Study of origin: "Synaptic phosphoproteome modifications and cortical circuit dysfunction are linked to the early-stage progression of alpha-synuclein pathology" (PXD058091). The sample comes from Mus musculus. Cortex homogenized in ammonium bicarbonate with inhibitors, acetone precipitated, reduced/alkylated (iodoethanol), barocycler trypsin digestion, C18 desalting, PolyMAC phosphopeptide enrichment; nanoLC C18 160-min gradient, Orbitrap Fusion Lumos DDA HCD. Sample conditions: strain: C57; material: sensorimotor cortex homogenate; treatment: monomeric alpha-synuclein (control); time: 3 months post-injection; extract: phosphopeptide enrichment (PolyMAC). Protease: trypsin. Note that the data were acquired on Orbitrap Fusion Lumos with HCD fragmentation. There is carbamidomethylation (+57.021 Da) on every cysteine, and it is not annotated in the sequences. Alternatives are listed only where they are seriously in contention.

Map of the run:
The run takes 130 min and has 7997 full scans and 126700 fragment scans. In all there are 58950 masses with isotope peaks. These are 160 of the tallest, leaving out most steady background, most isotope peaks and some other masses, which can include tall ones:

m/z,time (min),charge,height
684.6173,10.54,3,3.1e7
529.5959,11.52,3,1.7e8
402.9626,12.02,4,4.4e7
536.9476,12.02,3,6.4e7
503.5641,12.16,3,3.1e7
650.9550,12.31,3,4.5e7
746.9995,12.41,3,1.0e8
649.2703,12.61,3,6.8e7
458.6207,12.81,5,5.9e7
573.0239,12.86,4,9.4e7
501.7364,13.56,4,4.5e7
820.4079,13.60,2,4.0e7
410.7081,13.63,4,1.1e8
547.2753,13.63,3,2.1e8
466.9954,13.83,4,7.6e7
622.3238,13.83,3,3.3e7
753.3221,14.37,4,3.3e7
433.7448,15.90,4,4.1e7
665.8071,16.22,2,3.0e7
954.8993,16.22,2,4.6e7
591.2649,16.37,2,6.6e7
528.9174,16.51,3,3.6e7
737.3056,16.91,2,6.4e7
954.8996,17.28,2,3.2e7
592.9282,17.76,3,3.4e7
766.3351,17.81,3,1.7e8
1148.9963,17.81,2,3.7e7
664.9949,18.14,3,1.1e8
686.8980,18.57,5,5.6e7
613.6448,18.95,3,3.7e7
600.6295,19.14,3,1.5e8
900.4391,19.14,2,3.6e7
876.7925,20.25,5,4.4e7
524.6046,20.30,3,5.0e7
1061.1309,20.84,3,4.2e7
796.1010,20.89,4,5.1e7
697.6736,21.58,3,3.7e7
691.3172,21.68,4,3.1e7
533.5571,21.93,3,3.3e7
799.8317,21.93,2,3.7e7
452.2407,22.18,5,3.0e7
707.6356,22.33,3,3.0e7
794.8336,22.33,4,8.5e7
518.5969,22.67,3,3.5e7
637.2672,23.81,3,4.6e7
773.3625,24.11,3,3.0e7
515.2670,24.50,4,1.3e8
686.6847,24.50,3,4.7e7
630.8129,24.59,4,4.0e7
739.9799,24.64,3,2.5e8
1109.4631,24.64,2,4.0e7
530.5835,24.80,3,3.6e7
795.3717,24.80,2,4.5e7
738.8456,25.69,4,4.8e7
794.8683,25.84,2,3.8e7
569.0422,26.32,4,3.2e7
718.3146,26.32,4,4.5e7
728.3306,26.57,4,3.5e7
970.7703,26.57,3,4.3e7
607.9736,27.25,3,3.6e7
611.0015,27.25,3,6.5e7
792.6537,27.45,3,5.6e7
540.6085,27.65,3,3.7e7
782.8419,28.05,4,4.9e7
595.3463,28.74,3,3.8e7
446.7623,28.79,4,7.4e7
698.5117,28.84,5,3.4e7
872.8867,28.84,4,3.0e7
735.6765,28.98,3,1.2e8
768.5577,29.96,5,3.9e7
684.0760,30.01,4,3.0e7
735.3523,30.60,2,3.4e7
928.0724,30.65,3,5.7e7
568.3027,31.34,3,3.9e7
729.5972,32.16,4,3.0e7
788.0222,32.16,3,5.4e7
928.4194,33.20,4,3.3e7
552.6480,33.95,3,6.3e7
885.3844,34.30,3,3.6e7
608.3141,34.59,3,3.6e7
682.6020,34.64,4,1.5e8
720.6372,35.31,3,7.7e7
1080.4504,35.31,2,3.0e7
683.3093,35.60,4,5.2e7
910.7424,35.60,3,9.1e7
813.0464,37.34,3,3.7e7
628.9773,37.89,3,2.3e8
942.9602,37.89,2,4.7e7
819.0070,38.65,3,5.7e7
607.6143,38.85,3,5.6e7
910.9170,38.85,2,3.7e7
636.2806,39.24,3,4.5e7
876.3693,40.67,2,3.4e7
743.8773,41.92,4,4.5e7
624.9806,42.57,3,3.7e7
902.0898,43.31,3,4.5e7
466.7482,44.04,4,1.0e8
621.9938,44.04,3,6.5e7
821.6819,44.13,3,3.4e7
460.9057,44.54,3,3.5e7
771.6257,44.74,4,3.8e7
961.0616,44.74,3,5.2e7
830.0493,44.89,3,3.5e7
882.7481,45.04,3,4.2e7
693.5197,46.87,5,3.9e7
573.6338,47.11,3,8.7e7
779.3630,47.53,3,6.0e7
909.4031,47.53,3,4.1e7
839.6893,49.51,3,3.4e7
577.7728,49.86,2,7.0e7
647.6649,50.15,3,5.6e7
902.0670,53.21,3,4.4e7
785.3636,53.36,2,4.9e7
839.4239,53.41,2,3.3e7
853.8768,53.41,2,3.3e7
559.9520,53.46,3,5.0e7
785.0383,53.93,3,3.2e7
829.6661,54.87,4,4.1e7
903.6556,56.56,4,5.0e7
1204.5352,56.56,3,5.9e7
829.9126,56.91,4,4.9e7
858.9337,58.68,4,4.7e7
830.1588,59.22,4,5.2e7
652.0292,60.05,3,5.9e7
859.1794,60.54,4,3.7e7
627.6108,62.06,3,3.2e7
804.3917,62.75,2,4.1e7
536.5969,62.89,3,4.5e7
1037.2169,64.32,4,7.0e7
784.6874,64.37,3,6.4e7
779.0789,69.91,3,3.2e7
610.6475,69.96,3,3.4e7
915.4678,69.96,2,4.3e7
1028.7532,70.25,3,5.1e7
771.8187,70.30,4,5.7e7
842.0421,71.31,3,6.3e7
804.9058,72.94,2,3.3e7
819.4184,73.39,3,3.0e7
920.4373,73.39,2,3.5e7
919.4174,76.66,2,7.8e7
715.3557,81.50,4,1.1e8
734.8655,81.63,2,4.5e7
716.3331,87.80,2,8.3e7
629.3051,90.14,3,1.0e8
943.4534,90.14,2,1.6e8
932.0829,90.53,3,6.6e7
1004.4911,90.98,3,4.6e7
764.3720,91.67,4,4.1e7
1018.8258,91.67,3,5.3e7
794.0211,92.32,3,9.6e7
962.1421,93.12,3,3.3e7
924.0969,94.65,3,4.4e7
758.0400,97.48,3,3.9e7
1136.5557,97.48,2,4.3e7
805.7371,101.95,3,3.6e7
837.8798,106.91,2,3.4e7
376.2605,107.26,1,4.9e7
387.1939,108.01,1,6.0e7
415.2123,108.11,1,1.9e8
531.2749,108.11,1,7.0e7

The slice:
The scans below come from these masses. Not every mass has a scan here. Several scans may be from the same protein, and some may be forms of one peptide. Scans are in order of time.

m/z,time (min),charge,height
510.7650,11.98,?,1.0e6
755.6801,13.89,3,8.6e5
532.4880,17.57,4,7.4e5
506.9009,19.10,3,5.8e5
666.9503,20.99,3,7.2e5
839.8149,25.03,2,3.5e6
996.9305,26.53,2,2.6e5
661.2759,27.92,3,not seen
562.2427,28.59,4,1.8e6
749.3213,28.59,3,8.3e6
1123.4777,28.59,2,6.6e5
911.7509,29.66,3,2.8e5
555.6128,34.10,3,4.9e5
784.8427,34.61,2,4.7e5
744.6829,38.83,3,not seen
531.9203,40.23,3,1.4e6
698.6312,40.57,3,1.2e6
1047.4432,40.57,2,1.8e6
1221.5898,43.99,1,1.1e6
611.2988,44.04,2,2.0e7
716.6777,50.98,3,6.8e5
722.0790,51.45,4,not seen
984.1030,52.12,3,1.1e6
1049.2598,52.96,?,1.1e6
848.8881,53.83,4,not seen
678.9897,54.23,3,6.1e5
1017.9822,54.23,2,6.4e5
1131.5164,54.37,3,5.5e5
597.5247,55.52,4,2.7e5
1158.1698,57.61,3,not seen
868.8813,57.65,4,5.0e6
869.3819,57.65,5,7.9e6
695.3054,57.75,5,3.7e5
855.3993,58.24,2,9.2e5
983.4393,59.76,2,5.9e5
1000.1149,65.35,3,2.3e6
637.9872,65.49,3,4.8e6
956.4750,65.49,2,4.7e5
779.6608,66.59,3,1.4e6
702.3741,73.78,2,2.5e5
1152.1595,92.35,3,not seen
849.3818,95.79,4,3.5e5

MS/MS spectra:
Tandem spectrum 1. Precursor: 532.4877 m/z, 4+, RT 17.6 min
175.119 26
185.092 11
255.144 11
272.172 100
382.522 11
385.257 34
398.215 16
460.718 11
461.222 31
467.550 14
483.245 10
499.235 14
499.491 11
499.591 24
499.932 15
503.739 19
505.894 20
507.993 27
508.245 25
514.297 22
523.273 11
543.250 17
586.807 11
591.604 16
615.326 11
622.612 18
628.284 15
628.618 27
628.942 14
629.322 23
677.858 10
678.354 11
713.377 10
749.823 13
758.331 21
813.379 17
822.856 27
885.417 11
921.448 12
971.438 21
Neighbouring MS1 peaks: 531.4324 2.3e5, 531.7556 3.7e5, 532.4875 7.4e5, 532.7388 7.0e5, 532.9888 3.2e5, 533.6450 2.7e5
Rank 1: KQGGGDHQIHSAS[Phospho]DDEIPR [0.80]; or KQGGGDHQIHS[Phospho]ASDDEIPR [0.15]
These differ only in where the modification sits.
Fragment annotation under the best match: y1 at 175.119, y2 at 272.172, y3 at 385.257, y4 at 514.297, y5 at 629.322, b6 at 543.250, b9 at 921.448, b9 2+ at 461.222, b11 3+ at 382.522, y2-NH3 at 255.144, y7-H3PO4 at 813.379, y9-H3PO4 at 971.438, b15-H3PO4 2+ at 758.331, b16-H3PO4 2+ at 822.856, precursor-H3PO4 4+ at 507.993, precursor-H3PO4 4+ 13C at 508.245

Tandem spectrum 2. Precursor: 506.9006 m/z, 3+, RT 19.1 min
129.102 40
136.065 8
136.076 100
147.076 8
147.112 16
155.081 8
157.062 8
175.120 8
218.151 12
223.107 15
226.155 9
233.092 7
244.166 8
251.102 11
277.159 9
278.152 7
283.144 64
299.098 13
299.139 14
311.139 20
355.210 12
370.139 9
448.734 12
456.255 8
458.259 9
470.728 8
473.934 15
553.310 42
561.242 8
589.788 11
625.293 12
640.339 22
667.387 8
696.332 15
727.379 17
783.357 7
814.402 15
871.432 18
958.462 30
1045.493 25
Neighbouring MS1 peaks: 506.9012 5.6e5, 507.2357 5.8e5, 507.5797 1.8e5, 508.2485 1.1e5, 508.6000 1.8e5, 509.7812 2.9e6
Rank 1: FYYSSGSSSPTHAK [0.99]
Fragment annotation: y1 at 147.112, y2 at 218.151, y3 at 355.210, y4 at 456.255, y5 at 553.310, y5 2+ at 277.159, y6 at 640.339, y7 at 727.379, y8 at 814.402, y9 at 871.432, y10 at 958.462, y11 at 1045.493, b2 at 311.139, b4 at 561.242, y1-H2O at 129.102, y10-H2O 2+ at 470.728, a2 at 283.144, int YS-CO at 223.107, int YS-H2O at 233.092, int YS at 251.102, Imm-Y at 136.076

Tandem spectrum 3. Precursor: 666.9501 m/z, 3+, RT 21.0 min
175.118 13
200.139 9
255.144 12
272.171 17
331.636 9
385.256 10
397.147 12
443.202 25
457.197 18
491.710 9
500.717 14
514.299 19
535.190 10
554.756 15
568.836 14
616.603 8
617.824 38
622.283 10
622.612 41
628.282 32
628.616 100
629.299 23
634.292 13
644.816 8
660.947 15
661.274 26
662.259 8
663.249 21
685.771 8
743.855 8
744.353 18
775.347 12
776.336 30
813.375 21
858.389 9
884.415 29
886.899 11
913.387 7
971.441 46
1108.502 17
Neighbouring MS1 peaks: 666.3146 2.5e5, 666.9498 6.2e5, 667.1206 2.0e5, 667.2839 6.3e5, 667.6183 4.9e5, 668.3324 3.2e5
Rank 1: QGGGDHQIHSAS[Phospho]DDEIPR [0.98]
Fragment annotation: y1 at 175.118, y2 at 272.171, y3 at 385.256, y4 at 514.299, y6 at 744.353, y2-NH3 at 255.144, y7-H3PO4 at 813.375, y8-H3PO4 at 884.415, y9-H3PO4 at 971.441, y10-H3PO4 at 1108.502, y10-H3PO4 2+ at 554.756, y13-H3PO4 2+ at 743.855, y16-H3PO4 2+ at 858.389, y17-H3PO4 2+ at 886.899, b5-H2O at 397.147, b6-NH3 at 535.190, b7-H2O at 662.259, b7-NH3 at 663.249, b7-H2O 2+ at 331.636, b8-H2O at 775.347, b8-NH3 at 776.336, b9-NH3 at 913.387, b9-NH3 2+ at 457.197, b10-NH3 2+ at 500.717, precursor-H3PO4 3+ at 634.292, precursor-H2O 3+ at 660.947, precursor-NH3 3+ at 661.274

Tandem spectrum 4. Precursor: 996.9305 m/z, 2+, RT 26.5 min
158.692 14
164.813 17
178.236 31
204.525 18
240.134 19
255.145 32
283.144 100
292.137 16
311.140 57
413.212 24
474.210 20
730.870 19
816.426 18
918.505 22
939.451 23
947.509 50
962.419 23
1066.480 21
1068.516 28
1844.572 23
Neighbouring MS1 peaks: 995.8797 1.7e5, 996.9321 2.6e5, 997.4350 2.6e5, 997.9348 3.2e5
Rank 1: FYYSSGSSS[Phospho]PTHAKSAHV [0.50]; or FYYSS[Phospho]GSSSPTHAKSAHV [0.10]; or FYYSSGS[Phospho]SSPTHAKSAHV [0.10]; or FYYS[Phospho]SGSSSPTHAKSAHV [0.10]
These differ only in where the modification sits.
Fragment annotation under the best match: y2 at 255.145, y4 at 413.212, y9 at 947.509, b2 at 311.140, b3 at 474.210, a2 at 283.144

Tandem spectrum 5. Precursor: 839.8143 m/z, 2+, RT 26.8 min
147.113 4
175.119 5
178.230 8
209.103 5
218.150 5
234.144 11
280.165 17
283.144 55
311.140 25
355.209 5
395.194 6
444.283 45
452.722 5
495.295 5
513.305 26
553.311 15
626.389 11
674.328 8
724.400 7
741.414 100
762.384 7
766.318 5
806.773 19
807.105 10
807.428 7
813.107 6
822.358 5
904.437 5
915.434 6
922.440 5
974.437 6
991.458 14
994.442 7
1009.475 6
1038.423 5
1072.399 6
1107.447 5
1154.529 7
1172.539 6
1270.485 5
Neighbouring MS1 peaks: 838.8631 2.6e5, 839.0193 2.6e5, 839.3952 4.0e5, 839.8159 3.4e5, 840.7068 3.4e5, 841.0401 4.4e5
Rank 1: FYYS[Phospho]SGSSS[Phospho]PTHAK [0.50]; or FYYS[Phospho]SGSS[Phospho]SPTHAK [0.10]; or FYYS[Phospho]SGS[Phospho]SSPTHAK [0.10]; or FYYS[Phospho]S[Phospho]GSSSPTHAK [0.05]
These differ only in where the modification sits.
Fragment annotation under the best match: y1 at 147.113, y2 at 218.150, y3 at 355.209, y5 at 553.311, y10 at 1038.423, b2 at 311.140, y11-H3PO4 at 1107.447, a2 at 283.144

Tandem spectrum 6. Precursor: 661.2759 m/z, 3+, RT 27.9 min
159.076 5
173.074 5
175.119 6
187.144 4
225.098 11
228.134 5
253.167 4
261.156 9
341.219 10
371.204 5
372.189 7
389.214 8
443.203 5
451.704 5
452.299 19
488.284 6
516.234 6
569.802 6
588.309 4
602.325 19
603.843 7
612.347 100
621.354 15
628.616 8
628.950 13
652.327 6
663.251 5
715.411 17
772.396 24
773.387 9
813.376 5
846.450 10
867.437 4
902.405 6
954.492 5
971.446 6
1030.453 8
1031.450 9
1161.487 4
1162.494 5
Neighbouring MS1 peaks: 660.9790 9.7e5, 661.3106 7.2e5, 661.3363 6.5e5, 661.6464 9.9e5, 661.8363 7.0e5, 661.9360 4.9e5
Rank 1: [Gln->pyro-Glu]-QGGGDHQIHSAS[Phospho]DDEIPR [0.50]; or [Gln->pyro-Glu]-QGGGDHQIHS[Phospho]ASDDEIPR [0.05]
These differ only in where the modification sits.
Fragment annotation under the best match: y1 at 175.119, b7 at 663.251, y7-H3PO4 at 813.376, y9-H3PO4 at 971.446, precursor-H3PO4 3+ at 628.616, precursor-H3PO4 3+ 13C at 628.950

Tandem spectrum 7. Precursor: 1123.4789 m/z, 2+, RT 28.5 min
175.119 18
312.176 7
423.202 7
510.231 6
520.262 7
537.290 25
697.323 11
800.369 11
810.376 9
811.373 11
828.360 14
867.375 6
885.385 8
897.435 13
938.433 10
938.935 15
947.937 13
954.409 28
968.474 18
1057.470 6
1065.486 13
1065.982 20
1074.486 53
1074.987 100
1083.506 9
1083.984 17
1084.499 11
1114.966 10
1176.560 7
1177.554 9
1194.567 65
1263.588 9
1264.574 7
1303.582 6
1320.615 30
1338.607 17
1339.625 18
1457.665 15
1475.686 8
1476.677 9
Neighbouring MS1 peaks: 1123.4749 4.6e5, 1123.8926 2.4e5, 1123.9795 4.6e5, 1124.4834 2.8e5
Rank 1: AGGSPASYHGS[Phospho]PEASLCPQHR [0.98]
Fragment annotation: y1 at 175.119, y2 at 312.176, y4 at 537.290, y5 at 697.323, y7 at 897.435, y8 at 968.474, y10 at 1194.567, b9 at 828.360, b10 at 885.385, y4-NH3 at 520.262, y10-H2O at 1176.560, y10-NH3 at 1177.554, y11-H3PO4 at 1263.588, y12-H3PO4 at 1320.615, y13-H3PO4 at 1457.665, y17-H3PO4 2+ at 938.433, b6-H2O at 423.202, b7-H2O at 510.231, b10-H2O at 867.375, b11-H3PO4 at 954.409, a9 at 800.369, precursor-H3PO4 2+ at 1074.486, precursor-NH3 2+ at 1114.966, y17-H3PO4 2+ 13C at 938.935, precursor-H3PO4 2+ 13C at 1074.987

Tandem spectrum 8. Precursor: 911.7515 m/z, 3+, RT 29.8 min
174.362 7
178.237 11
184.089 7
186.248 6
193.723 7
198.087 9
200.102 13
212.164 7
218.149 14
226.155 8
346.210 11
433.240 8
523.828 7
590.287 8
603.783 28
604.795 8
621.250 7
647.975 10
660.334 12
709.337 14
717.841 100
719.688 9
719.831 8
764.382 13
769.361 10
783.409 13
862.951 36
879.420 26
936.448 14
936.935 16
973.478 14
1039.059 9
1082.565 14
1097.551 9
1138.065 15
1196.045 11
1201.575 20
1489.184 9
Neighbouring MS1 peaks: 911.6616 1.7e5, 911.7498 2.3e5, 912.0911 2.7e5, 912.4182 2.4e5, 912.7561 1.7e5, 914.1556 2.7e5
Rank 1: TGEGHRREPADLDPEAAS[Phospho]PAYSQAK [0.90]
Fragment annotation: y2 at 218.149, y3 at 346.210, y4 at 433.240, y7 at 764.382, b11 2+ at 603.783, b12 2+ at 660.334, b13 2+ at 717.841, y12-H3PO4 at 1201.575, b13-NH3 2+ at 709.337, b18-H3PO4 2+ at 936.448, int QA at 200.102

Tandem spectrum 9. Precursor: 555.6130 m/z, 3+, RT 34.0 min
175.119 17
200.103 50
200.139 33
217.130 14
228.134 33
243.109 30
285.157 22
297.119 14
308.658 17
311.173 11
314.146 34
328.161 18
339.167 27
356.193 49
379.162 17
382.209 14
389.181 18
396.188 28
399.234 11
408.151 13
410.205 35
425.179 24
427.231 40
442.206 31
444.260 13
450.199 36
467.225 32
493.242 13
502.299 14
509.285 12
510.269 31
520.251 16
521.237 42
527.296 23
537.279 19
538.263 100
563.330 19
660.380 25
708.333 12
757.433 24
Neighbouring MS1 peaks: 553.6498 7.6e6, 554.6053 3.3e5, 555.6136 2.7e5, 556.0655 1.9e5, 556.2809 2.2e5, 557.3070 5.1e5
Rank 1: S[Phospho]PSPAPPPPPPPPPPR [0.60]; or SPS[Phospho]PAPPPPPPPPPPR [0.30]
These differ only in where the modification sits.
Fragment annotation under the best match: y1 at 175.119, y5 at 563.330, y6 at 660.380, y7 at 757.433

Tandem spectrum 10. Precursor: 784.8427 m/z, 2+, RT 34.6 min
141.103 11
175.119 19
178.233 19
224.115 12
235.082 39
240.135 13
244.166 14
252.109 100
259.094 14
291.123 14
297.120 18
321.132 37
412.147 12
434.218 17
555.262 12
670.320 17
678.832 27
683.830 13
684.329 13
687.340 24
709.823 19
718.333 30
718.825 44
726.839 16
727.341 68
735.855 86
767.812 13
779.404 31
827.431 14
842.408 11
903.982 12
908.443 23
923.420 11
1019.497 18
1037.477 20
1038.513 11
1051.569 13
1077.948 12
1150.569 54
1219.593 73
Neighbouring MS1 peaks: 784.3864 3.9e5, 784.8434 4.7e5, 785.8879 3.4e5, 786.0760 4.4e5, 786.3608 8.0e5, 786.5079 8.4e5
Rank 1: NHS[Phospho]LEEEFERAK [0.99]
Fragment annotation: y6 at 779.404, y7 at 908.443, y8 at 1037.477, y9 at 1150.569, b2 at 252.109, y10-H3PO4 at 1219.593, y11-H3PO4 2+ at 678.832, y11-H2O 2+ at 718.825, b2-NH3 at 235.082, b3-H3PO4 at 321.132, b4-H3PO4 at 434.218, a2 at 224.115, precursor-H3PO4 2+ at 735.855

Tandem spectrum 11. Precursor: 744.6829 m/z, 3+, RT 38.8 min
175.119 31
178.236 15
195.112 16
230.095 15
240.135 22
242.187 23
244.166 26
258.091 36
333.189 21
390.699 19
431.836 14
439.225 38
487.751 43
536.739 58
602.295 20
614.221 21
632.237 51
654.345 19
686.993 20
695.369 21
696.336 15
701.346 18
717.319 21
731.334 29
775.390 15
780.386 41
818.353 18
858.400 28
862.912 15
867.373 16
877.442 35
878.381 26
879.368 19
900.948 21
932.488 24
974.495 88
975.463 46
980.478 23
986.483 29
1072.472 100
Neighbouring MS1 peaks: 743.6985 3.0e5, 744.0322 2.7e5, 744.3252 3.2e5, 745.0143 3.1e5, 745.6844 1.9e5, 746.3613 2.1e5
Rank 1: SSPCSTGEILKPPPPS[Phospho]EGSPK [0.90]
Fragment annotation: y2 at 244.166, y8 at 878.381, y10 at 1072.472, y10 2+ at 536.739, y17 2+ at 900.948, b16 2+ at 858.400, y8-H3PO4 at 780.386, y8-H3PO4 2+ at 390.699, y9-H3PO4 at 877.442, y9-H3PO4 2+ at 439.225, y10-H3PO4 at 974.495, y10-H3PO4 2+ at 487.751, y19-H3PO4 2+ at 980.478, int PP at 195.112, int PC-CO at 230.095, int LK at 242.187, int PC at 258.091, int PCSTGE at 632.237

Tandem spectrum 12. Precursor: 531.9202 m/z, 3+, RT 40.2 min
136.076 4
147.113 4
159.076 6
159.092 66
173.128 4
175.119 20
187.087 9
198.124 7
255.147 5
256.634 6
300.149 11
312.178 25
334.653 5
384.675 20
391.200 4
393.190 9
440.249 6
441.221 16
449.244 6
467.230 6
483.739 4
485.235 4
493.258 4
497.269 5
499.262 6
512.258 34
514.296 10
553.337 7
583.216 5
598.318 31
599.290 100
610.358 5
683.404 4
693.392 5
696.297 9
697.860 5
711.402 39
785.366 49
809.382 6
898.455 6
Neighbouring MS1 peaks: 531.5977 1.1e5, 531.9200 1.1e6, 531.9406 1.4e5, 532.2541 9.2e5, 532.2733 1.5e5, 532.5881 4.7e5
Rank 1: TGS[Phospho]KELLWSAEHR [0.95]
Fragment annotation: y1 at 175.119, y2 at 312.178, y3 at 441.221, y4 at 512.258, y4 2+ at 256.634, y5 at 599.290, y5 2+ at 300.149, y6 at 785.366, y6 2+ at 393.190, y7 at 898.455, b2 at 159.076, b5 at 583.216, b6 at 696.297, b7 at 809.382, y6-NH3 2+ at 384.675, y8-H2O 2+ at 497.269, y12-H3PO4 2+ at 697.860, b5-H3PO4 at 485.235, b6-H3PO4 at 598.318, b7-H3PO4 at 711.402, b8-H3PO4 2+ at 449.244, precursor-H3PO4 3+ at 499.262, Imm-W at 159.092

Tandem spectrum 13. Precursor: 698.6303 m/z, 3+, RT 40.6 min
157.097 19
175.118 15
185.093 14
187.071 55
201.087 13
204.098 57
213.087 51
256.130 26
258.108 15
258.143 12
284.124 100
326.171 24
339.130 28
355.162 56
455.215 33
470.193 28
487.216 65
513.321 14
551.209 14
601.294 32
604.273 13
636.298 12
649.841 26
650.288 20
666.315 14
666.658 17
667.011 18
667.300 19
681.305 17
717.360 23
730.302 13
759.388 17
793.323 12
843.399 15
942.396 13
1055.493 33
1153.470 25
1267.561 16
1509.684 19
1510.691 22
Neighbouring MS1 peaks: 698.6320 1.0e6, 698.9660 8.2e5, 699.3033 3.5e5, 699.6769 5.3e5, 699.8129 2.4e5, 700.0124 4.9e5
Rank 1: LSKECVGS[Phospho]PDPDLEPGEAN [0.90]
Fragment annotation: y2 at 204.098, y5 at 487.216, b6 at 717.360, b10 at 1153.470, y2-NH3 at 187.071, y5-NH3 at 470.193, b8-H3PO4 at 843.399, b10-H3PO4 at 1055.493, b12-H3PO4 at 1267.561, b14-H3PO4 at 1509.684, int GEA at 258.108, int EPG at 284.124, int PDL at 326.171, int PGEA at 355.162, int PDLE at 455.215, b14-H3PO4 13C at 1510.691

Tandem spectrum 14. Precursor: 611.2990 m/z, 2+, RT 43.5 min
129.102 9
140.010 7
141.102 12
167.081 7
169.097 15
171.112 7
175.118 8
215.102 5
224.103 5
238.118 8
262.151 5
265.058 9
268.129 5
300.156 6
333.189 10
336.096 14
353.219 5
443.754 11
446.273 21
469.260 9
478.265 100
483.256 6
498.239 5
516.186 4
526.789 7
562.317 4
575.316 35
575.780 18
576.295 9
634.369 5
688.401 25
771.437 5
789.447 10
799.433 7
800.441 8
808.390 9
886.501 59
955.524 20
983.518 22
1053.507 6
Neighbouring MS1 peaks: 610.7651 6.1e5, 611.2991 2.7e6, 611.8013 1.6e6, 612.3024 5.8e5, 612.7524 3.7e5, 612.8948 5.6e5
Rank 1: APS[Phospho]PTLELASR [0.99]
Fragment annotation: y1 at 175.118, y2 at 262.151, y3 at 333.189, y4 at 446.273, y5 at 575.316, y6 at 688.401, y7 at 789.447, y8 at 886.501, y8 2+ at 443.754, y9 at 1053.507, y10 2+ at 575.780, b2 at 169.097, b3 at 336.096, y7-H2O at 771.437, y9-H3PO4 at 955.524, y9-H3PO4 2+ at 478.265, y10-H3PO4 2+ at 526.789, b3-H3PO4 at 238.118, b5-H2O at 516.186, a2 at 141.102, int PS[Phospho] at 265.058

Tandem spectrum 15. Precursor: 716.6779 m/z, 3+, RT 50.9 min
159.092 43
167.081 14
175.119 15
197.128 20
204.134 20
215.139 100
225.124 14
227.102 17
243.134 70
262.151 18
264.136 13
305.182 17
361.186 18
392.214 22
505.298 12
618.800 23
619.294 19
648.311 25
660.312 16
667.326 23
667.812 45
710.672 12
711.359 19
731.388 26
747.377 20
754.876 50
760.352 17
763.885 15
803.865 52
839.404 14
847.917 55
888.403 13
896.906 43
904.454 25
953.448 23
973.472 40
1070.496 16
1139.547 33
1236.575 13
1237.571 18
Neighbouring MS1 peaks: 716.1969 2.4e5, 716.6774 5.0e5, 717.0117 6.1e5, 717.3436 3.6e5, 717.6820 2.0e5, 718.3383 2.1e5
Rank 1: ELLWSAEHRS[Phospho]QPELSTGK [0.99]
Fragment annotation: y2 at 204.134, y3 at 305.182, y4 at 392.214, y5 at 505.298, y7 at 731.388, y11 2+ at 660.312, y13 2+ at 760.352, y14 2+ at 803.865, y15 2+ at 896.906, y16 2+ at 953.448, b2 at 243.134, y13-H3PO4 2+ at 711.359, y14-H3PO4 2+ at 754.876, y15-H3PO4 2+ at 847.917, y16-H3PO4 2+ at 904.454, b2-H2O at 225.124, a2 at 215.139, precursor-H2O 3+ at 710.672, int PE at 227.102, Imm-W at 159.092

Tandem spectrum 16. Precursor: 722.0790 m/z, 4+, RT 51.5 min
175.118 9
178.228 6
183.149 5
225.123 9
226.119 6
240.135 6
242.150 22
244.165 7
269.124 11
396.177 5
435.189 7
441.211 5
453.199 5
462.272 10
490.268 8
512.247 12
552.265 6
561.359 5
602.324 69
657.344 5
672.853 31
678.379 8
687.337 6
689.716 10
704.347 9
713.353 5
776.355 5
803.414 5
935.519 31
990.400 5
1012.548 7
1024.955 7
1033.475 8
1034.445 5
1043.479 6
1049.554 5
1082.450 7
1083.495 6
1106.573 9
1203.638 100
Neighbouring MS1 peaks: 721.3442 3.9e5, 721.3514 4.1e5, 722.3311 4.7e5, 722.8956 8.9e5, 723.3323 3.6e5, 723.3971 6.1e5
Rank 1: APQSGAPLPSSGNEQHSS[Phospho]ASIFEHVDR [0.15]; or APQSGAPLPSSGNEQHS[Phospho]SASIFEHVDR [0.15]; or APQSGAPLPSS[Phospho]GNEQHSSASIFEHVDR [0.10]; or APQSGAPLPSSGNEQHSSAS[Phospho]IFEHVDR [0.10]
These differ only in where the modification sits.
Fragment annotation under the best match: y1 at 175.118, y17 2+ at 990.400, y19 2+ at 1082.450, b5 at 441.211, b6 at 512.247, b12-NH3 at 1033.475

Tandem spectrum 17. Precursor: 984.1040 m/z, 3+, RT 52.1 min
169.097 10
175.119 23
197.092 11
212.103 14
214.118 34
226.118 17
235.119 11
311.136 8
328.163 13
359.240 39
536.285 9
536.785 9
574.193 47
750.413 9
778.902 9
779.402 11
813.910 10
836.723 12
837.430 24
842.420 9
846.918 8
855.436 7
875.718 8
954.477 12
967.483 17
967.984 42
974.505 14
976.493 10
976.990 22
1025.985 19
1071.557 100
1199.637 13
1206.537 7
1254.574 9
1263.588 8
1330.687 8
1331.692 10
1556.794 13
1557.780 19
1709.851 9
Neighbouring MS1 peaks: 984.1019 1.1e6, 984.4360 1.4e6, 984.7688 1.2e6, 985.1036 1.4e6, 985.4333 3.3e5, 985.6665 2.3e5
Rank 1: VNNPGGCSDPQTS[Phospho]PEMKPHSYLDAIR [0.80]; or VNNPGGCSDPQT[Phospho]SPEMKPHSYLDAIR [0.05]
These differ only in where the modification sits.
Fragment annotation under the best match: y1 at 175.119, y3 at 359.240, y6 at 750.413, y8 at 974.505, y9 at 1071.557, y9 2+ at 536.285, y10 at 1199.637, y11 at 1330.687, y13 at 1556.794, y13 2+ at 778.902, y20 2+ at 1206.537, b2 at 214.118, b3 at 328.163, y17-H3PO4 2+ at 976.493, b2-NH3 at 197.092, b3-NH3 at 311.136, int NP at 212.103, int PQ at 226.118, int PH at 235.119, int PGGCSD at 574.193, y9 2+ 13C at 536.785, y13 2+ 13C at 779.402, y17-H3PO4 2+ 13C at 976.990, y11 13C at 1331.692

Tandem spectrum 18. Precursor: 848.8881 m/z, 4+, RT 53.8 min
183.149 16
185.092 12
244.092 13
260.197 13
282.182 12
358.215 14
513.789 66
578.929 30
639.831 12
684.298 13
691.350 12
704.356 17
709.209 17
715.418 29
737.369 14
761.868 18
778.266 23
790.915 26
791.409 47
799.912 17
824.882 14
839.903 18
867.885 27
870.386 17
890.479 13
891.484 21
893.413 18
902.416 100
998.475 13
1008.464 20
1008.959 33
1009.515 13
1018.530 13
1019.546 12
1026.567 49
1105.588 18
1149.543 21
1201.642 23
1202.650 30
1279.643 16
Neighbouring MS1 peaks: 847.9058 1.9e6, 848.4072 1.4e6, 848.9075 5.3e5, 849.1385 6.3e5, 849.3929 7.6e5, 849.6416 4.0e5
Rank 1: SSSPTSHWKPLAPDPS[Phospho]DDEHDPVDSISRPR [0.90]
Fragment annotation: y6 at 715.418, y6 2+ at 358.215, y9 at 1026.567, y9 2+ at 513.789, y11 2+ at 639.831, y12 2+ at 704.356, y13 2+ at 761.868, b7 at 684.298, b8 at 870.386, b9 at 998.475, b12 at 1279.643, y16-H3PO4 2+ at 902.416, y18-H3PO4 2+ at 1008.464, b3-H2O at 244.092, b14-H2O 2+ at 737.369, b19-H3PO4 2+ at 1008.959, int SP at 185.092, int PLA at 282.182

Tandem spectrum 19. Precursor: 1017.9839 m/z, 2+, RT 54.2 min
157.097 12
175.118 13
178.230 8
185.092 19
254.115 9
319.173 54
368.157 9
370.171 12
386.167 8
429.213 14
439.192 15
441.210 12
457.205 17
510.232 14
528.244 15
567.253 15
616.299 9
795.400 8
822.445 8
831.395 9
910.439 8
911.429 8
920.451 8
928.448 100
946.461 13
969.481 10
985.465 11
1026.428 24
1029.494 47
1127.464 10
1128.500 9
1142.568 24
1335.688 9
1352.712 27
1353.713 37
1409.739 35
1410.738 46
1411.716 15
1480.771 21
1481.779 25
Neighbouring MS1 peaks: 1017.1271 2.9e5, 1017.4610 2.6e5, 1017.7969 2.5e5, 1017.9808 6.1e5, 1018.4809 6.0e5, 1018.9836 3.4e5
Rank 1: SPSGGAAGPLLTPSQS[Phospho]LDGSR [0.85]; or SPSGGAAGPLLTPS[Phospho]QSLDGSR [0.10]
These differ only in where the modification sits.
Fragment annotation under the best match: y1 at 175.118, y3 at 319.173, y9 at 1026.428, y10 at 1127.464, b2 at 185.092, b5 at 386.167, b6 at 457.205, b7 at 528.244, b10 at 795.400, y6-H3PO4 at 616.299, y8-H3PO4 at 831.395, y9-H3PO4 at 928.448, y10-H3PO4 at 1029.494, y11-H3PO4 at 1142.568, y13-H3PO4 at 1352.712, y14-H3PO4 at 1409.739, y15-H3PO4 at 1480.771, b3-H2O at 254.115, b5-H2O at 368.157, b6-H2O at 439.192, b7-H2O at 510.232, b8-H2O at 567.253, a2 at 157.097, int PSGGA at 370.171, int PSGGAA at 441.210, y13-H3PO4 13C at 1353.713, y14-H3PO4 13C at 1410.738, y15-H3PO4 13C at 1481.779

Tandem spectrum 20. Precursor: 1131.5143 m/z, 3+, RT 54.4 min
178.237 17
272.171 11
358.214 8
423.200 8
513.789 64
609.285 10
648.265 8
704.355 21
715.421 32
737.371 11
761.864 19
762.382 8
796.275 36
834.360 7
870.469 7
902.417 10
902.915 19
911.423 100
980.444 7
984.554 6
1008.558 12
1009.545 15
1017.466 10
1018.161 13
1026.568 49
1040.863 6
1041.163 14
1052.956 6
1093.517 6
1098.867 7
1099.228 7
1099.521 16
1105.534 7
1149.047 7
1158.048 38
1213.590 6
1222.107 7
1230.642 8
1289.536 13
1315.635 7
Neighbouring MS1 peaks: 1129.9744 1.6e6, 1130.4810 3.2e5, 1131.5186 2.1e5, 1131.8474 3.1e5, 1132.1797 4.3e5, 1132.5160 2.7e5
Rank 1: SSS[Phospho]PTSHWKPLAPDPSDDEHDPVDSISRPR [0.45]; or S[Phospho]SSPTSHWKPLAPDPSDDEHDPVDSISRPR [0.15]; or SS[Phospho]SPTSHWKPLAPDPSDDEHDPVDSISRPR [0.15]; or SSSPTS[Phospho]HWKPLAPDPSDDEHDPVDSISRPR [0.10]
These differ only in where the modification sits.
Fragment annotation under the best match: y2 at 272.171, y6 at 715.421, y6 2+ at 358.214, y9 at 1026.568, y9 2+ at 513.789, y12 2+ at 704.355, y13 2+ at 761.864, y16 2+ at 911.423, y18 2+ at 1017.466, y21 2+ at 1158.048, y22 2+ at 1222.107, y9-H2O at 1008.558, y9-NH3 at 1009.545, y16-H2O 2+ at 902.417, y16-NH3 2+ at 902.915, y21-H2O 2+ at 1149.047, y22-NH3 2+ at 1213.590, int PTSH at 423.200, int PTSHWK at 737.371

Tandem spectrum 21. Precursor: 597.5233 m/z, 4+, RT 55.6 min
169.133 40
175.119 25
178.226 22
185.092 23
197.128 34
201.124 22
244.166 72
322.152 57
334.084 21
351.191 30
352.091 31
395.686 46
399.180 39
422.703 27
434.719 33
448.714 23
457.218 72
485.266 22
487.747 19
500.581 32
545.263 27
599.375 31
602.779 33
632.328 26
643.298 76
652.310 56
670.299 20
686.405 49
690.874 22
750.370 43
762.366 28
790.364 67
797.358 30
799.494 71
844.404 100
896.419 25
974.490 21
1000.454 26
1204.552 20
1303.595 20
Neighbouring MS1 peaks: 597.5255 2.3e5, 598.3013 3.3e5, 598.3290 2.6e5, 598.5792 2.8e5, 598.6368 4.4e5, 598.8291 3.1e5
Rank 1: RGHYEFPVVDDLSSGDT[Phospho]KER [0.35]; or RGHYEFPVVDDLS[Phospho]SGDTKER [0.30]; or RGHYEFPVVDDLSS[Phospho]GDTKER [0.25]
These differ only in where the modification sits.
Fragment annotation under the best match: y1 at 175.119, b3 at 351.191, b5 at 643.298, b5 2+ at 322.152, b6 at 790.364, b6 2+ at 395.686, y9-H3PO4 at 974.490, y9-H3PO4 2+ at 487.747, y10-H3PO4 2+ at 545.263, y11-H3PO4 at 1204.552, y11-H3PO4 2+ at 602.779, y12-H3PO4 2+ at 652.310, y14-H3PO4 2+ at 750.370, a6 at 762.366

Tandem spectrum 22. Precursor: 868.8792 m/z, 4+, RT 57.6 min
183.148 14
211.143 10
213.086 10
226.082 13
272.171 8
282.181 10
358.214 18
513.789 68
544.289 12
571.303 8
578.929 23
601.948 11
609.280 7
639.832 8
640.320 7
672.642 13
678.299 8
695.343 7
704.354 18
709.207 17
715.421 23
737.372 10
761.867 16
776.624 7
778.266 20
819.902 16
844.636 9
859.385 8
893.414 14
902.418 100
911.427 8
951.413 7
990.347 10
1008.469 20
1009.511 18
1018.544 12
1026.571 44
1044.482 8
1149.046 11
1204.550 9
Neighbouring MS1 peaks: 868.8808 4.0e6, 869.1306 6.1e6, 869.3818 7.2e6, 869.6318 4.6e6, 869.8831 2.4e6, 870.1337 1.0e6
Rank 1: SSS[Phospho]PTSHWKPLAPDPS[Phospho]DDEHDPVDSISRPR [0.45]; or SS[Phospho]SPTSHWKPLAPDPS[Phospho]DDEHDPVDSISRPR [0.10]; or S[Phospho]SSPTSHWKPLAPDPS[Phospho]DDEHDPVDSISRPR [0.10]; or SSSPTS[Phospho]HWKPLAPDPS[Phospho]DDEHDPVDSISRPR [0.10]
These differ only in where the modification sits.
Fragment annotation under the best match: y2 at 272.171, y6 at 715.421, y6 2+ at 358.214, y9 at 1026.571, y9 2+ at 513.789, y10 2+ at 571.303, y11 2+ at 639.832, y12 2+ at 704.354, y13 2+ at 761.867, y16 2+ at 951.413, y27 3+ at 1044.482, y12-H2O 2+ at 695.343, y16-H3PO4 2+ at 902.418, y21-H3PO4 2+ at 1149.046, int PL-CO at 183.148, int PL at 211.143, int PD at 213.086, int PLA at 282.181, int PTSHW at 609.280, int PTSHWK at 737.372

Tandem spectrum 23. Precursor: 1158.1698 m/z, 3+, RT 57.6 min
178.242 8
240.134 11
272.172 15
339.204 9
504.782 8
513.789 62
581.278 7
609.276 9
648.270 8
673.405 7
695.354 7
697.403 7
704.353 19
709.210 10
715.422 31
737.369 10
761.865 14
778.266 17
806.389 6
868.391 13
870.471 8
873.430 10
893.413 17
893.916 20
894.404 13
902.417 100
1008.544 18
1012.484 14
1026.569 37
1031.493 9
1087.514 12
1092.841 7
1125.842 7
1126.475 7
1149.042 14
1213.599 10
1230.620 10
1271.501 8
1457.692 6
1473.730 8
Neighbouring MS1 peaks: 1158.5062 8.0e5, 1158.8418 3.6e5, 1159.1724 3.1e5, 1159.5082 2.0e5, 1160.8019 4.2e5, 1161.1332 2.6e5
Rank 1: SSS[Phospho]PTSHWKPLAPDPS[Phospho]DDEHDPVDSISRPR [0.30]; or S[Phospho]SSPTSHWKPLAPDPS[Phospho]DDEHDPVDSISRPR [0.10]; or SS[Phospho]SPTSHWKPLAPDPS[Phospho]DDEHDPVDSISRPR [0.10]; or SSSPTS[Phospho]HWKPLAPDPS[Phospho]DDEHDPVDSISRPR [0.05]
These differ only in where the modification sits.
Fragment annotation under the best match: y2 at 272.172, y6 at 715.422, y9 at 1026.569, y9 2+ at 513.789, y12 2+ at 704.353, y13 2+ at 761.865, y9-H2O 2+ at 504.782, y12-H2O 2+ at 695.354, y16-H3PO4 2+ at 902.417, y21-H3PO4 2+ at 1149.042, int PTSHW at 609.276, int PTSHWK at 737.369

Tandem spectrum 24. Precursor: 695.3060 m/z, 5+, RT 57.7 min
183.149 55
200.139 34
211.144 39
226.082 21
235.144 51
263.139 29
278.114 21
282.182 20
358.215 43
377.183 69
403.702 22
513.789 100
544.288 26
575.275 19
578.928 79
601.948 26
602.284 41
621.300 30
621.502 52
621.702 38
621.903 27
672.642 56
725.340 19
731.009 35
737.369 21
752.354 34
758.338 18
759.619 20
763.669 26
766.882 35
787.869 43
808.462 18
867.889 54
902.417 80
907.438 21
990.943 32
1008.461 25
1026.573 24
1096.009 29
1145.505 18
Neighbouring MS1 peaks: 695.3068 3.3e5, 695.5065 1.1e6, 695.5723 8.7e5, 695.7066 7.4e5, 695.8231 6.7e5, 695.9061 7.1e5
Rank 1: SSS[Phospho]PTSHWKPLAPDPS[Phospho]DDEHDPVDSISRPR [0.30]; or SS[Phospho]SPTSHWKPLAPDPS[Phospho]DDEHDPVDSISRPR [0.10]; or SSSPTS[Phospho]HWKPLAPDPS[Phospho]DDEHDPVDSISRPR [0.10]; or S[Phospho]SSPTSHWKPLAPDPS[Phospho]DDEHDPVDSISRPR [0.05]
These differ only in where the modification sits.
Fragment annotation under the best match: y6 2+ at 358.215, y9 at 1026.573, y9 2+ at 513.789, y16-H3PO4 2+ at 902.417, y18-H3PO4 2+ at 1008.461, b14-H3PO4 2+ at 737.369, int PLA at 282.182

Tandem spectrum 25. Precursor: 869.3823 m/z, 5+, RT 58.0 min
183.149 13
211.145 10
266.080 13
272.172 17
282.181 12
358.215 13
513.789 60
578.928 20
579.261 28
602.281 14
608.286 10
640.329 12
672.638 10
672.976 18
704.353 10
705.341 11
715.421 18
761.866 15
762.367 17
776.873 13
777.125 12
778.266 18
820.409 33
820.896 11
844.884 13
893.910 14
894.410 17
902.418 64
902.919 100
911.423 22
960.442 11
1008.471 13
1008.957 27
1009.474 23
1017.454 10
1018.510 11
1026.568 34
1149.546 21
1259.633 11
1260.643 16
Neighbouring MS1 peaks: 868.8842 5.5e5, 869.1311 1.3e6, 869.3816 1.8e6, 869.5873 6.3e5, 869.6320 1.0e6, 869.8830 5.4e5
Rank 1: no peptide assigned

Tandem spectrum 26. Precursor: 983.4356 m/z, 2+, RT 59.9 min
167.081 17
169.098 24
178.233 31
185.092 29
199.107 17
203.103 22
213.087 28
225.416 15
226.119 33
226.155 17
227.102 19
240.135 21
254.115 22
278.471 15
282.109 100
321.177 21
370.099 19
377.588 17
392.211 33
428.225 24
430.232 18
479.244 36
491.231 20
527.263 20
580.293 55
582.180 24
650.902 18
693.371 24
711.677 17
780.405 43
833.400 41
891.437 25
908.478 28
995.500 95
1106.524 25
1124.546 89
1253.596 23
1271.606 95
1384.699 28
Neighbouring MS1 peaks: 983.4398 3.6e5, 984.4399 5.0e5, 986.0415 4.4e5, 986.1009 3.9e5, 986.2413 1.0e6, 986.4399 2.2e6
Rank 1: TTS[Phospho]PDLFESQSLTSASSK [0.98]
Fragment annotation: y3 at 321.177, y4 at 392.211, y5 at 479.244, y6 at 580.293, y7 at 693.371, y8 at 780.405, y9 at 908.478, y10 at 995.500, y11 at 1124.546, y12 at 1271.606, y13 at 1384.699, b2 at 203.103, b3 at 370.099, b5 at 582.180, y9-NH3 at 891.437, y11-H2O at 1106.524, y12-H2O at 1253.596, y16-H3PO4 2+ at 833.400, b2-H2O at 185.092, int PD at 213.087, int QSLT at 430.232

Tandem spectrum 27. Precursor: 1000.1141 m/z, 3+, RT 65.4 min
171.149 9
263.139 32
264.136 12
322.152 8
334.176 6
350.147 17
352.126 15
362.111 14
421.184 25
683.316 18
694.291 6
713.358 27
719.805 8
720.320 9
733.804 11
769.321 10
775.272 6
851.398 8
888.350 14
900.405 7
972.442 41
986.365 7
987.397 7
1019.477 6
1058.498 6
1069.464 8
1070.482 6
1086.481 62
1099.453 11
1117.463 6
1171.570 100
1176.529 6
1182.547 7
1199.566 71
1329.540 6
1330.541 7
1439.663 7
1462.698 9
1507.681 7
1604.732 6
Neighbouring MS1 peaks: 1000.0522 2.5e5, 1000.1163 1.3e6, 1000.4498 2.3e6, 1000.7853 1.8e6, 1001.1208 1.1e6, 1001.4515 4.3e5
Rank 1: VVGGREN[Deamidated]GS[Phospho]DNLPPSPGSGDQTLPDHAPF [0.55]
Fragment annotation: y2 at 263.139, y3 at 334.176, y6 at 683.316, b7 at 713.358, y15-H2O at 1507.681, y16-H2O at 1604.732, y17-H2O 2+ at 851.398, b15-H3PO4 at 1462.698, a2 at 171.149

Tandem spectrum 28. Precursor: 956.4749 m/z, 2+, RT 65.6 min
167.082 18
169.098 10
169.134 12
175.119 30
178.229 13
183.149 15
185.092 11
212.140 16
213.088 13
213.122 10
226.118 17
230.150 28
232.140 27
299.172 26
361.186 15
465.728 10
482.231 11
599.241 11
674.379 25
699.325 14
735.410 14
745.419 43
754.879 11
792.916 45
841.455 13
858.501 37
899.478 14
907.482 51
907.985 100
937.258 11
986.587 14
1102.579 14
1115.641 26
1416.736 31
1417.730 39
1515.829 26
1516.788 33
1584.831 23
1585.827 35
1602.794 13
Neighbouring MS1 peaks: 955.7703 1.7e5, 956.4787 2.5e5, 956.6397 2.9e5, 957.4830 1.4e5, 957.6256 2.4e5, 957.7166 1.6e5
Rank 1: TKS[Phospho]VGEDEKLASLLEGR [0.99]
Fragment annotation: y1 at 175.119, y2 at 232.140, y3 at 361.186, y6 at 674.379, y7 at 745.419, y8 at 858.501, y9 at 986.587, y10 at 1115.641, y13 at 1416.736, b2 at 230.150, y15-H3PO4 at 1584.831, y15-H3PO4 2+ at 792.916, b2-H2O at 212.140, b2-NH3 at 213.122, b3-H3PO4 at 299.172, b7-H3PO4 at 699.325, precursor-H3PO4 2+ at 907.482, precursor-H3PO4 2+ 13C at 907.985, y13 13C at 1417.730, y15-H3PO4 13C at 1585.827

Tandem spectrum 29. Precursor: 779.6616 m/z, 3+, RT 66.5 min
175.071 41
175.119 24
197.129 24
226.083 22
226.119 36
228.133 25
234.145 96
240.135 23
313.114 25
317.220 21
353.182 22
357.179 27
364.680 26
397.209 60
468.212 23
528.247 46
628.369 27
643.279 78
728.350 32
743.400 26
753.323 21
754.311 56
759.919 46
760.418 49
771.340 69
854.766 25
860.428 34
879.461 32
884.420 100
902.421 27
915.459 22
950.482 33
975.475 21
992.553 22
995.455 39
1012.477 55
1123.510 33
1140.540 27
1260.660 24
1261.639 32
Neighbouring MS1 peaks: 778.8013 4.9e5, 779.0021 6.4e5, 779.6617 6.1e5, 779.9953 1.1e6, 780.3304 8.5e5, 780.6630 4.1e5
Rank 1: SSS[Phospho]S[Phospho]PQHLNVQQLQDMYSK [0.85]; or SS[Phospho]SS[Phospho]PQHLNVQQLQDMYSK [0.05]
These differ only in where the modification sits.
Fragment annotation under the best match: y2 at 234.145, y3 at 397.209, y4 at 528.247, y5 at 643.279, y6 at 771.340, y7 at 884.420, y8 at 1012.477, y9 at 1140.540, b2 at 175.071, y6-H2O at 753.323, y6-NH3 at 754.311, y8-NH3 at 995.455, y9-NH3 at 1123.510, int PQ at 226.119, int LN at 228.133, int LQD at 357.179

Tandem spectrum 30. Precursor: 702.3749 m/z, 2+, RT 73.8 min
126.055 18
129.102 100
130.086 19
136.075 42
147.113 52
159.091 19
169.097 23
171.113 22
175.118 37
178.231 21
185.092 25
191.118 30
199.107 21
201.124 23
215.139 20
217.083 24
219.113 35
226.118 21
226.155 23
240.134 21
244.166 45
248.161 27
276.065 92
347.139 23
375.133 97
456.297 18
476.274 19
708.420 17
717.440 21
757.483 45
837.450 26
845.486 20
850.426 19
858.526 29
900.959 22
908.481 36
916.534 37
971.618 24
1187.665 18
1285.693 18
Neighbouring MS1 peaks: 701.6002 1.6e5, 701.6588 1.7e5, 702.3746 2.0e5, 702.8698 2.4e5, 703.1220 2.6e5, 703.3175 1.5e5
Rank 1: CDVIAQGIVMAVK [0.99]
Fragment annotation: y1 at 147.113, y7 at 717.440, y8 at 845.486, y9 at 916.534, b2 at 276.065, b3 at 375.133, y1-H2O at 129.102, y1-NH3 at 130.086, a3 at 347.139

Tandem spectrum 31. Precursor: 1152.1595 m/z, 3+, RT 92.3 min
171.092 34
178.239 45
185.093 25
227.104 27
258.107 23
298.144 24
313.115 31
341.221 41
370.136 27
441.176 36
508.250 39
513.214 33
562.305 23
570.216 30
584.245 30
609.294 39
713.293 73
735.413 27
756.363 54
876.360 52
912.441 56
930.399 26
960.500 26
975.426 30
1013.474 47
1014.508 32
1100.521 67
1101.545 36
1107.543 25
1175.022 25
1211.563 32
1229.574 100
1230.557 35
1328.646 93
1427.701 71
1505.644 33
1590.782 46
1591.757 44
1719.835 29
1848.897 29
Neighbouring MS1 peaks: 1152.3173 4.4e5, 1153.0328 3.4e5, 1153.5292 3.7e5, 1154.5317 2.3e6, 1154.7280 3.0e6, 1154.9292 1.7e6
Rank 1: unidentified

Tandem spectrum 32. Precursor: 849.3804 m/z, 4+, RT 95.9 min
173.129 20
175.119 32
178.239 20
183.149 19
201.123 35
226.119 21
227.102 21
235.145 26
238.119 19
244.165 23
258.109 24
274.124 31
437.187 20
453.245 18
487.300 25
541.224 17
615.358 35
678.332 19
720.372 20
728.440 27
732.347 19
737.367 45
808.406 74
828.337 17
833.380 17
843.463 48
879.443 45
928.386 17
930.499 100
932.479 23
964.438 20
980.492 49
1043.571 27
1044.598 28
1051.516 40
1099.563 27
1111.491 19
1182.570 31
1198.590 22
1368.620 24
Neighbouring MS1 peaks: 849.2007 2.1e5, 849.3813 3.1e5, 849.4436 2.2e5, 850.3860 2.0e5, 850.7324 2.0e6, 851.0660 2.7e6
Rank 1: TSSGSDTDIYS[Phospho]FHSATEQEDLLSDIQQAIR [0.10]; or TS[Phospho]SGSDTDIYSFHSATEQEDLLSDIQQAIR [0.10]; or TSS[Phospho]GSDTDIYSFHSATEQEDLLSDIQQAIR [0.05]; or TSSGSDTDIYSFHS[Phospho]ATEQEDLLSDIQQAIR [0.05]
These differ only in where the modification sits.
Fragment annotation under the best match: y1 at 175.119, y4 at 487.300, y5 at 615.358, y6 at 728.440, y7 at 843.463, y8 at 930.499, y9 at 1043.571, b3-H2O at 258.109

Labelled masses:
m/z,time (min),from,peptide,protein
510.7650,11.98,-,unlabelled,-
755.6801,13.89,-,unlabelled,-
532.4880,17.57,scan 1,KQGGGDHQIHSAS[Phospho]DDEIPR (site uncertain),Btbd8
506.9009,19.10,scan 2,FYYSSGSSSPTHAK,Cldn11
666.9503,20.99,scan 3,QGGGDHQIHSAS[Phospho]DDEIPR,Btbd8
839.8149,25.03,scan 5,FYYS[Phospho]SGSSS[Phospho]PTHAK (only a guess),"Cldn11, if the peptide is right"
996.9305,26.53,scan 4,FYYSSGSSS[Phospho]PTHAKSAHV (site uncertain),Cldn11
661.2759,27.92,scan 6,[Gln->pyro-Glu]-QGGGDHQIHSAS[Phospho]DDEIPR (uncertain),"Btbd8, if the peptide is right"
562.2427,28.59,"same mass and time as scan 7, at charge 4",AGGSPASYHGS[Phospho]PEASLCPQHR,Epn2
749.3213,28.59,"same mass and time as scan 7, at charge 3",AGGSPASYHGS[Phospho]PEASLCPQHR,Epn2
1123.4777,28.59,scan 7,AGGSPASYHGS[Phospho]PEASLCPQHR,Epn2
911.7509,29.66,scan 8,TGEGHRREPADLDPEAAS[Phospho]PAYSQAK,Myo18a
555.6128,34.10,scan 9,S[Phospho]PSPAPPPPPPPPPPR (site uncertain),Srrm1
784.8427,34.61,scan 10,NHS[Phospho]LEEEFERAK,Pex5l
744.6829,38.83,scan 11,SSPCSTGEILKPPPPS[Phospho]EGSPK,Camsap3
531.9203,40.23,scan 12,TGS[Phospho]KELLWSAEHR,Pex5l
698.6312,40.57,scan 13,LSKECVGS[Phospho]PDPDLEPGEAN,Gripap1
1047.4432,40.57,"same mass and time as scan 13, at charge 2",LSKECVGS[Phospho]PDPDLEPGEAN,Gripap1
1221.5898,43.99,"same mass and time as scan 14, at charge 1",APS[Phospho]PTLELASR,Kctd12
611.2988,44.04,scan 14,APS[Phospho]PTLELASR,Kctd12
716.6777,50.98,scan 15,ELLWSAEHRS[Phospho]QPELSTGK,Pex5l
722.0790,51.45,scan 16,APQSGAPLPSSGNEQHSS[Phospho]ASIFEHVDR (only a guess),"Kiaa1549, if the peptide is right"
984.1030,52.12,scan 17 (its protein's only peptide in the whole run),VNNPGGCSDPQTS[Phospho]PEMKPHSYLDAIR (site uncertain),Mkrn2 (rests on one peptide)
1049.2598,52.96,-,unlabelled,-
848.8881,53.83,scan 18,SSSPTSHWKPLAPDPS[Phospho]DDEHDPVDSISRPR,Myo18a
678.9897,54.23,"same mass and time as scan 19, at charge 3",SPSGGAAGPLLTPSQS[Phospho]LDGSR (site uncertain),Kctd12
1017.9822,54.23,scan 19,SPSGGAAGPLLTPSQS[Phospho]LDGSR (site uncertain),Kctd12
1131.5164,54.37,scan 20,SSS[Phospho]PTSHWKPLAPDPSDDEHDPVDSISRPR (only a guess),"Myo18a, if the peptide is right"
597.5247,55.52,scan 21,RGHYEFPVVDDLSSGDT[Phospho]KER (site uncertain),Kiaa1549
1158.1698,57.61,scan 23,SSS[Phospho]PTSHWKPLAPDPS[Phospho]DDEHDPVDSISRPR (only a guess),"Myo18a, if the peptide is right"
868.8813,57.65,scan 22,SSS[Phospho]PTSHWKPLAPDPS[Phospho]DDEHDPVDSISRPR (only a guess),"Myo18a, if the peptide is right"
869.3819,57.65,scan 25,unlabelled,-
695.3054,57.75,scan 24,SSS[Phospho]PTSHWKPLAPDPS[Phospho]DDEHDPVDSISRPR (only a guess),"Myo18a, if the peptide is right"
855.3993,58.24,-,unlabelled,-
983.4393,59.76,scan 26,TTS[Phospho]PDLFESQSLTSASSK,Epn2
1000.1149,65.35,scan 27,VVGGREN[Deamidated]GS[Phospho]DNLPPSPGSGDQTLPDHAPF (uncertain),"Tpd52l2, if the peptide is right"
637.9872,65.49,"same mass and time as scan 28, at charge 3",TKS[Phospho]VGEDEKLASLLEGR,Shank3
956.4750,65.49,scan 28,TKS[Phospho]VGEDEKLASLLEGR,Shank3
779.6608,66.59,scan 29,SSS[Phospho]S[Phospho]PQHLNVQQLQDMYSK (site uncertain),Kcnb1
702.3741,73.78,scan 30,CDVIAQGIVMAVK,Sucla2
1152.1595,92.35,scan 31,unlabelled,-
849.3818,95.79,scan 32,TSSGSDTDIYS[Phospho]FHSATEQEDLLSDIQQAIR (only a guess),"Fmn2, if the peptide is right"

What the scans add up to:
- Scans 1 and 3: 2 peptides of BTB/POZ domain-containing protein 8 (Btbd8, D3YUB6). These scans cover residues 1285-1303 of its 1751 residues. Scan 6 may belong here too.
- Scans 2 and 4: 2 peptides of Claudin-11 (Cldn11, Q60771). These scans cover residues 190-207 of its 207 residues. Scan 5 may belong here too.
- Scans 7 and 26: 2 peptides of MKIAA1065 protein (Epn2, Q69ZS5). These scans cover residues 207-227 and 504-521 of its 658 residues.
- Scans 10, 12 and 15: 3 peptides of PEX5-related protein (Pex5l, Q8C437). These scans cover residues 144-165 and 200-211 of its 567 residues.
- Scans 14 and 19: 2 peptides of BTB/POZ domain-containing protein KCTD12 (Kctd12, Q6WVG3). These scans cover residues 176-207 of its 327 residues.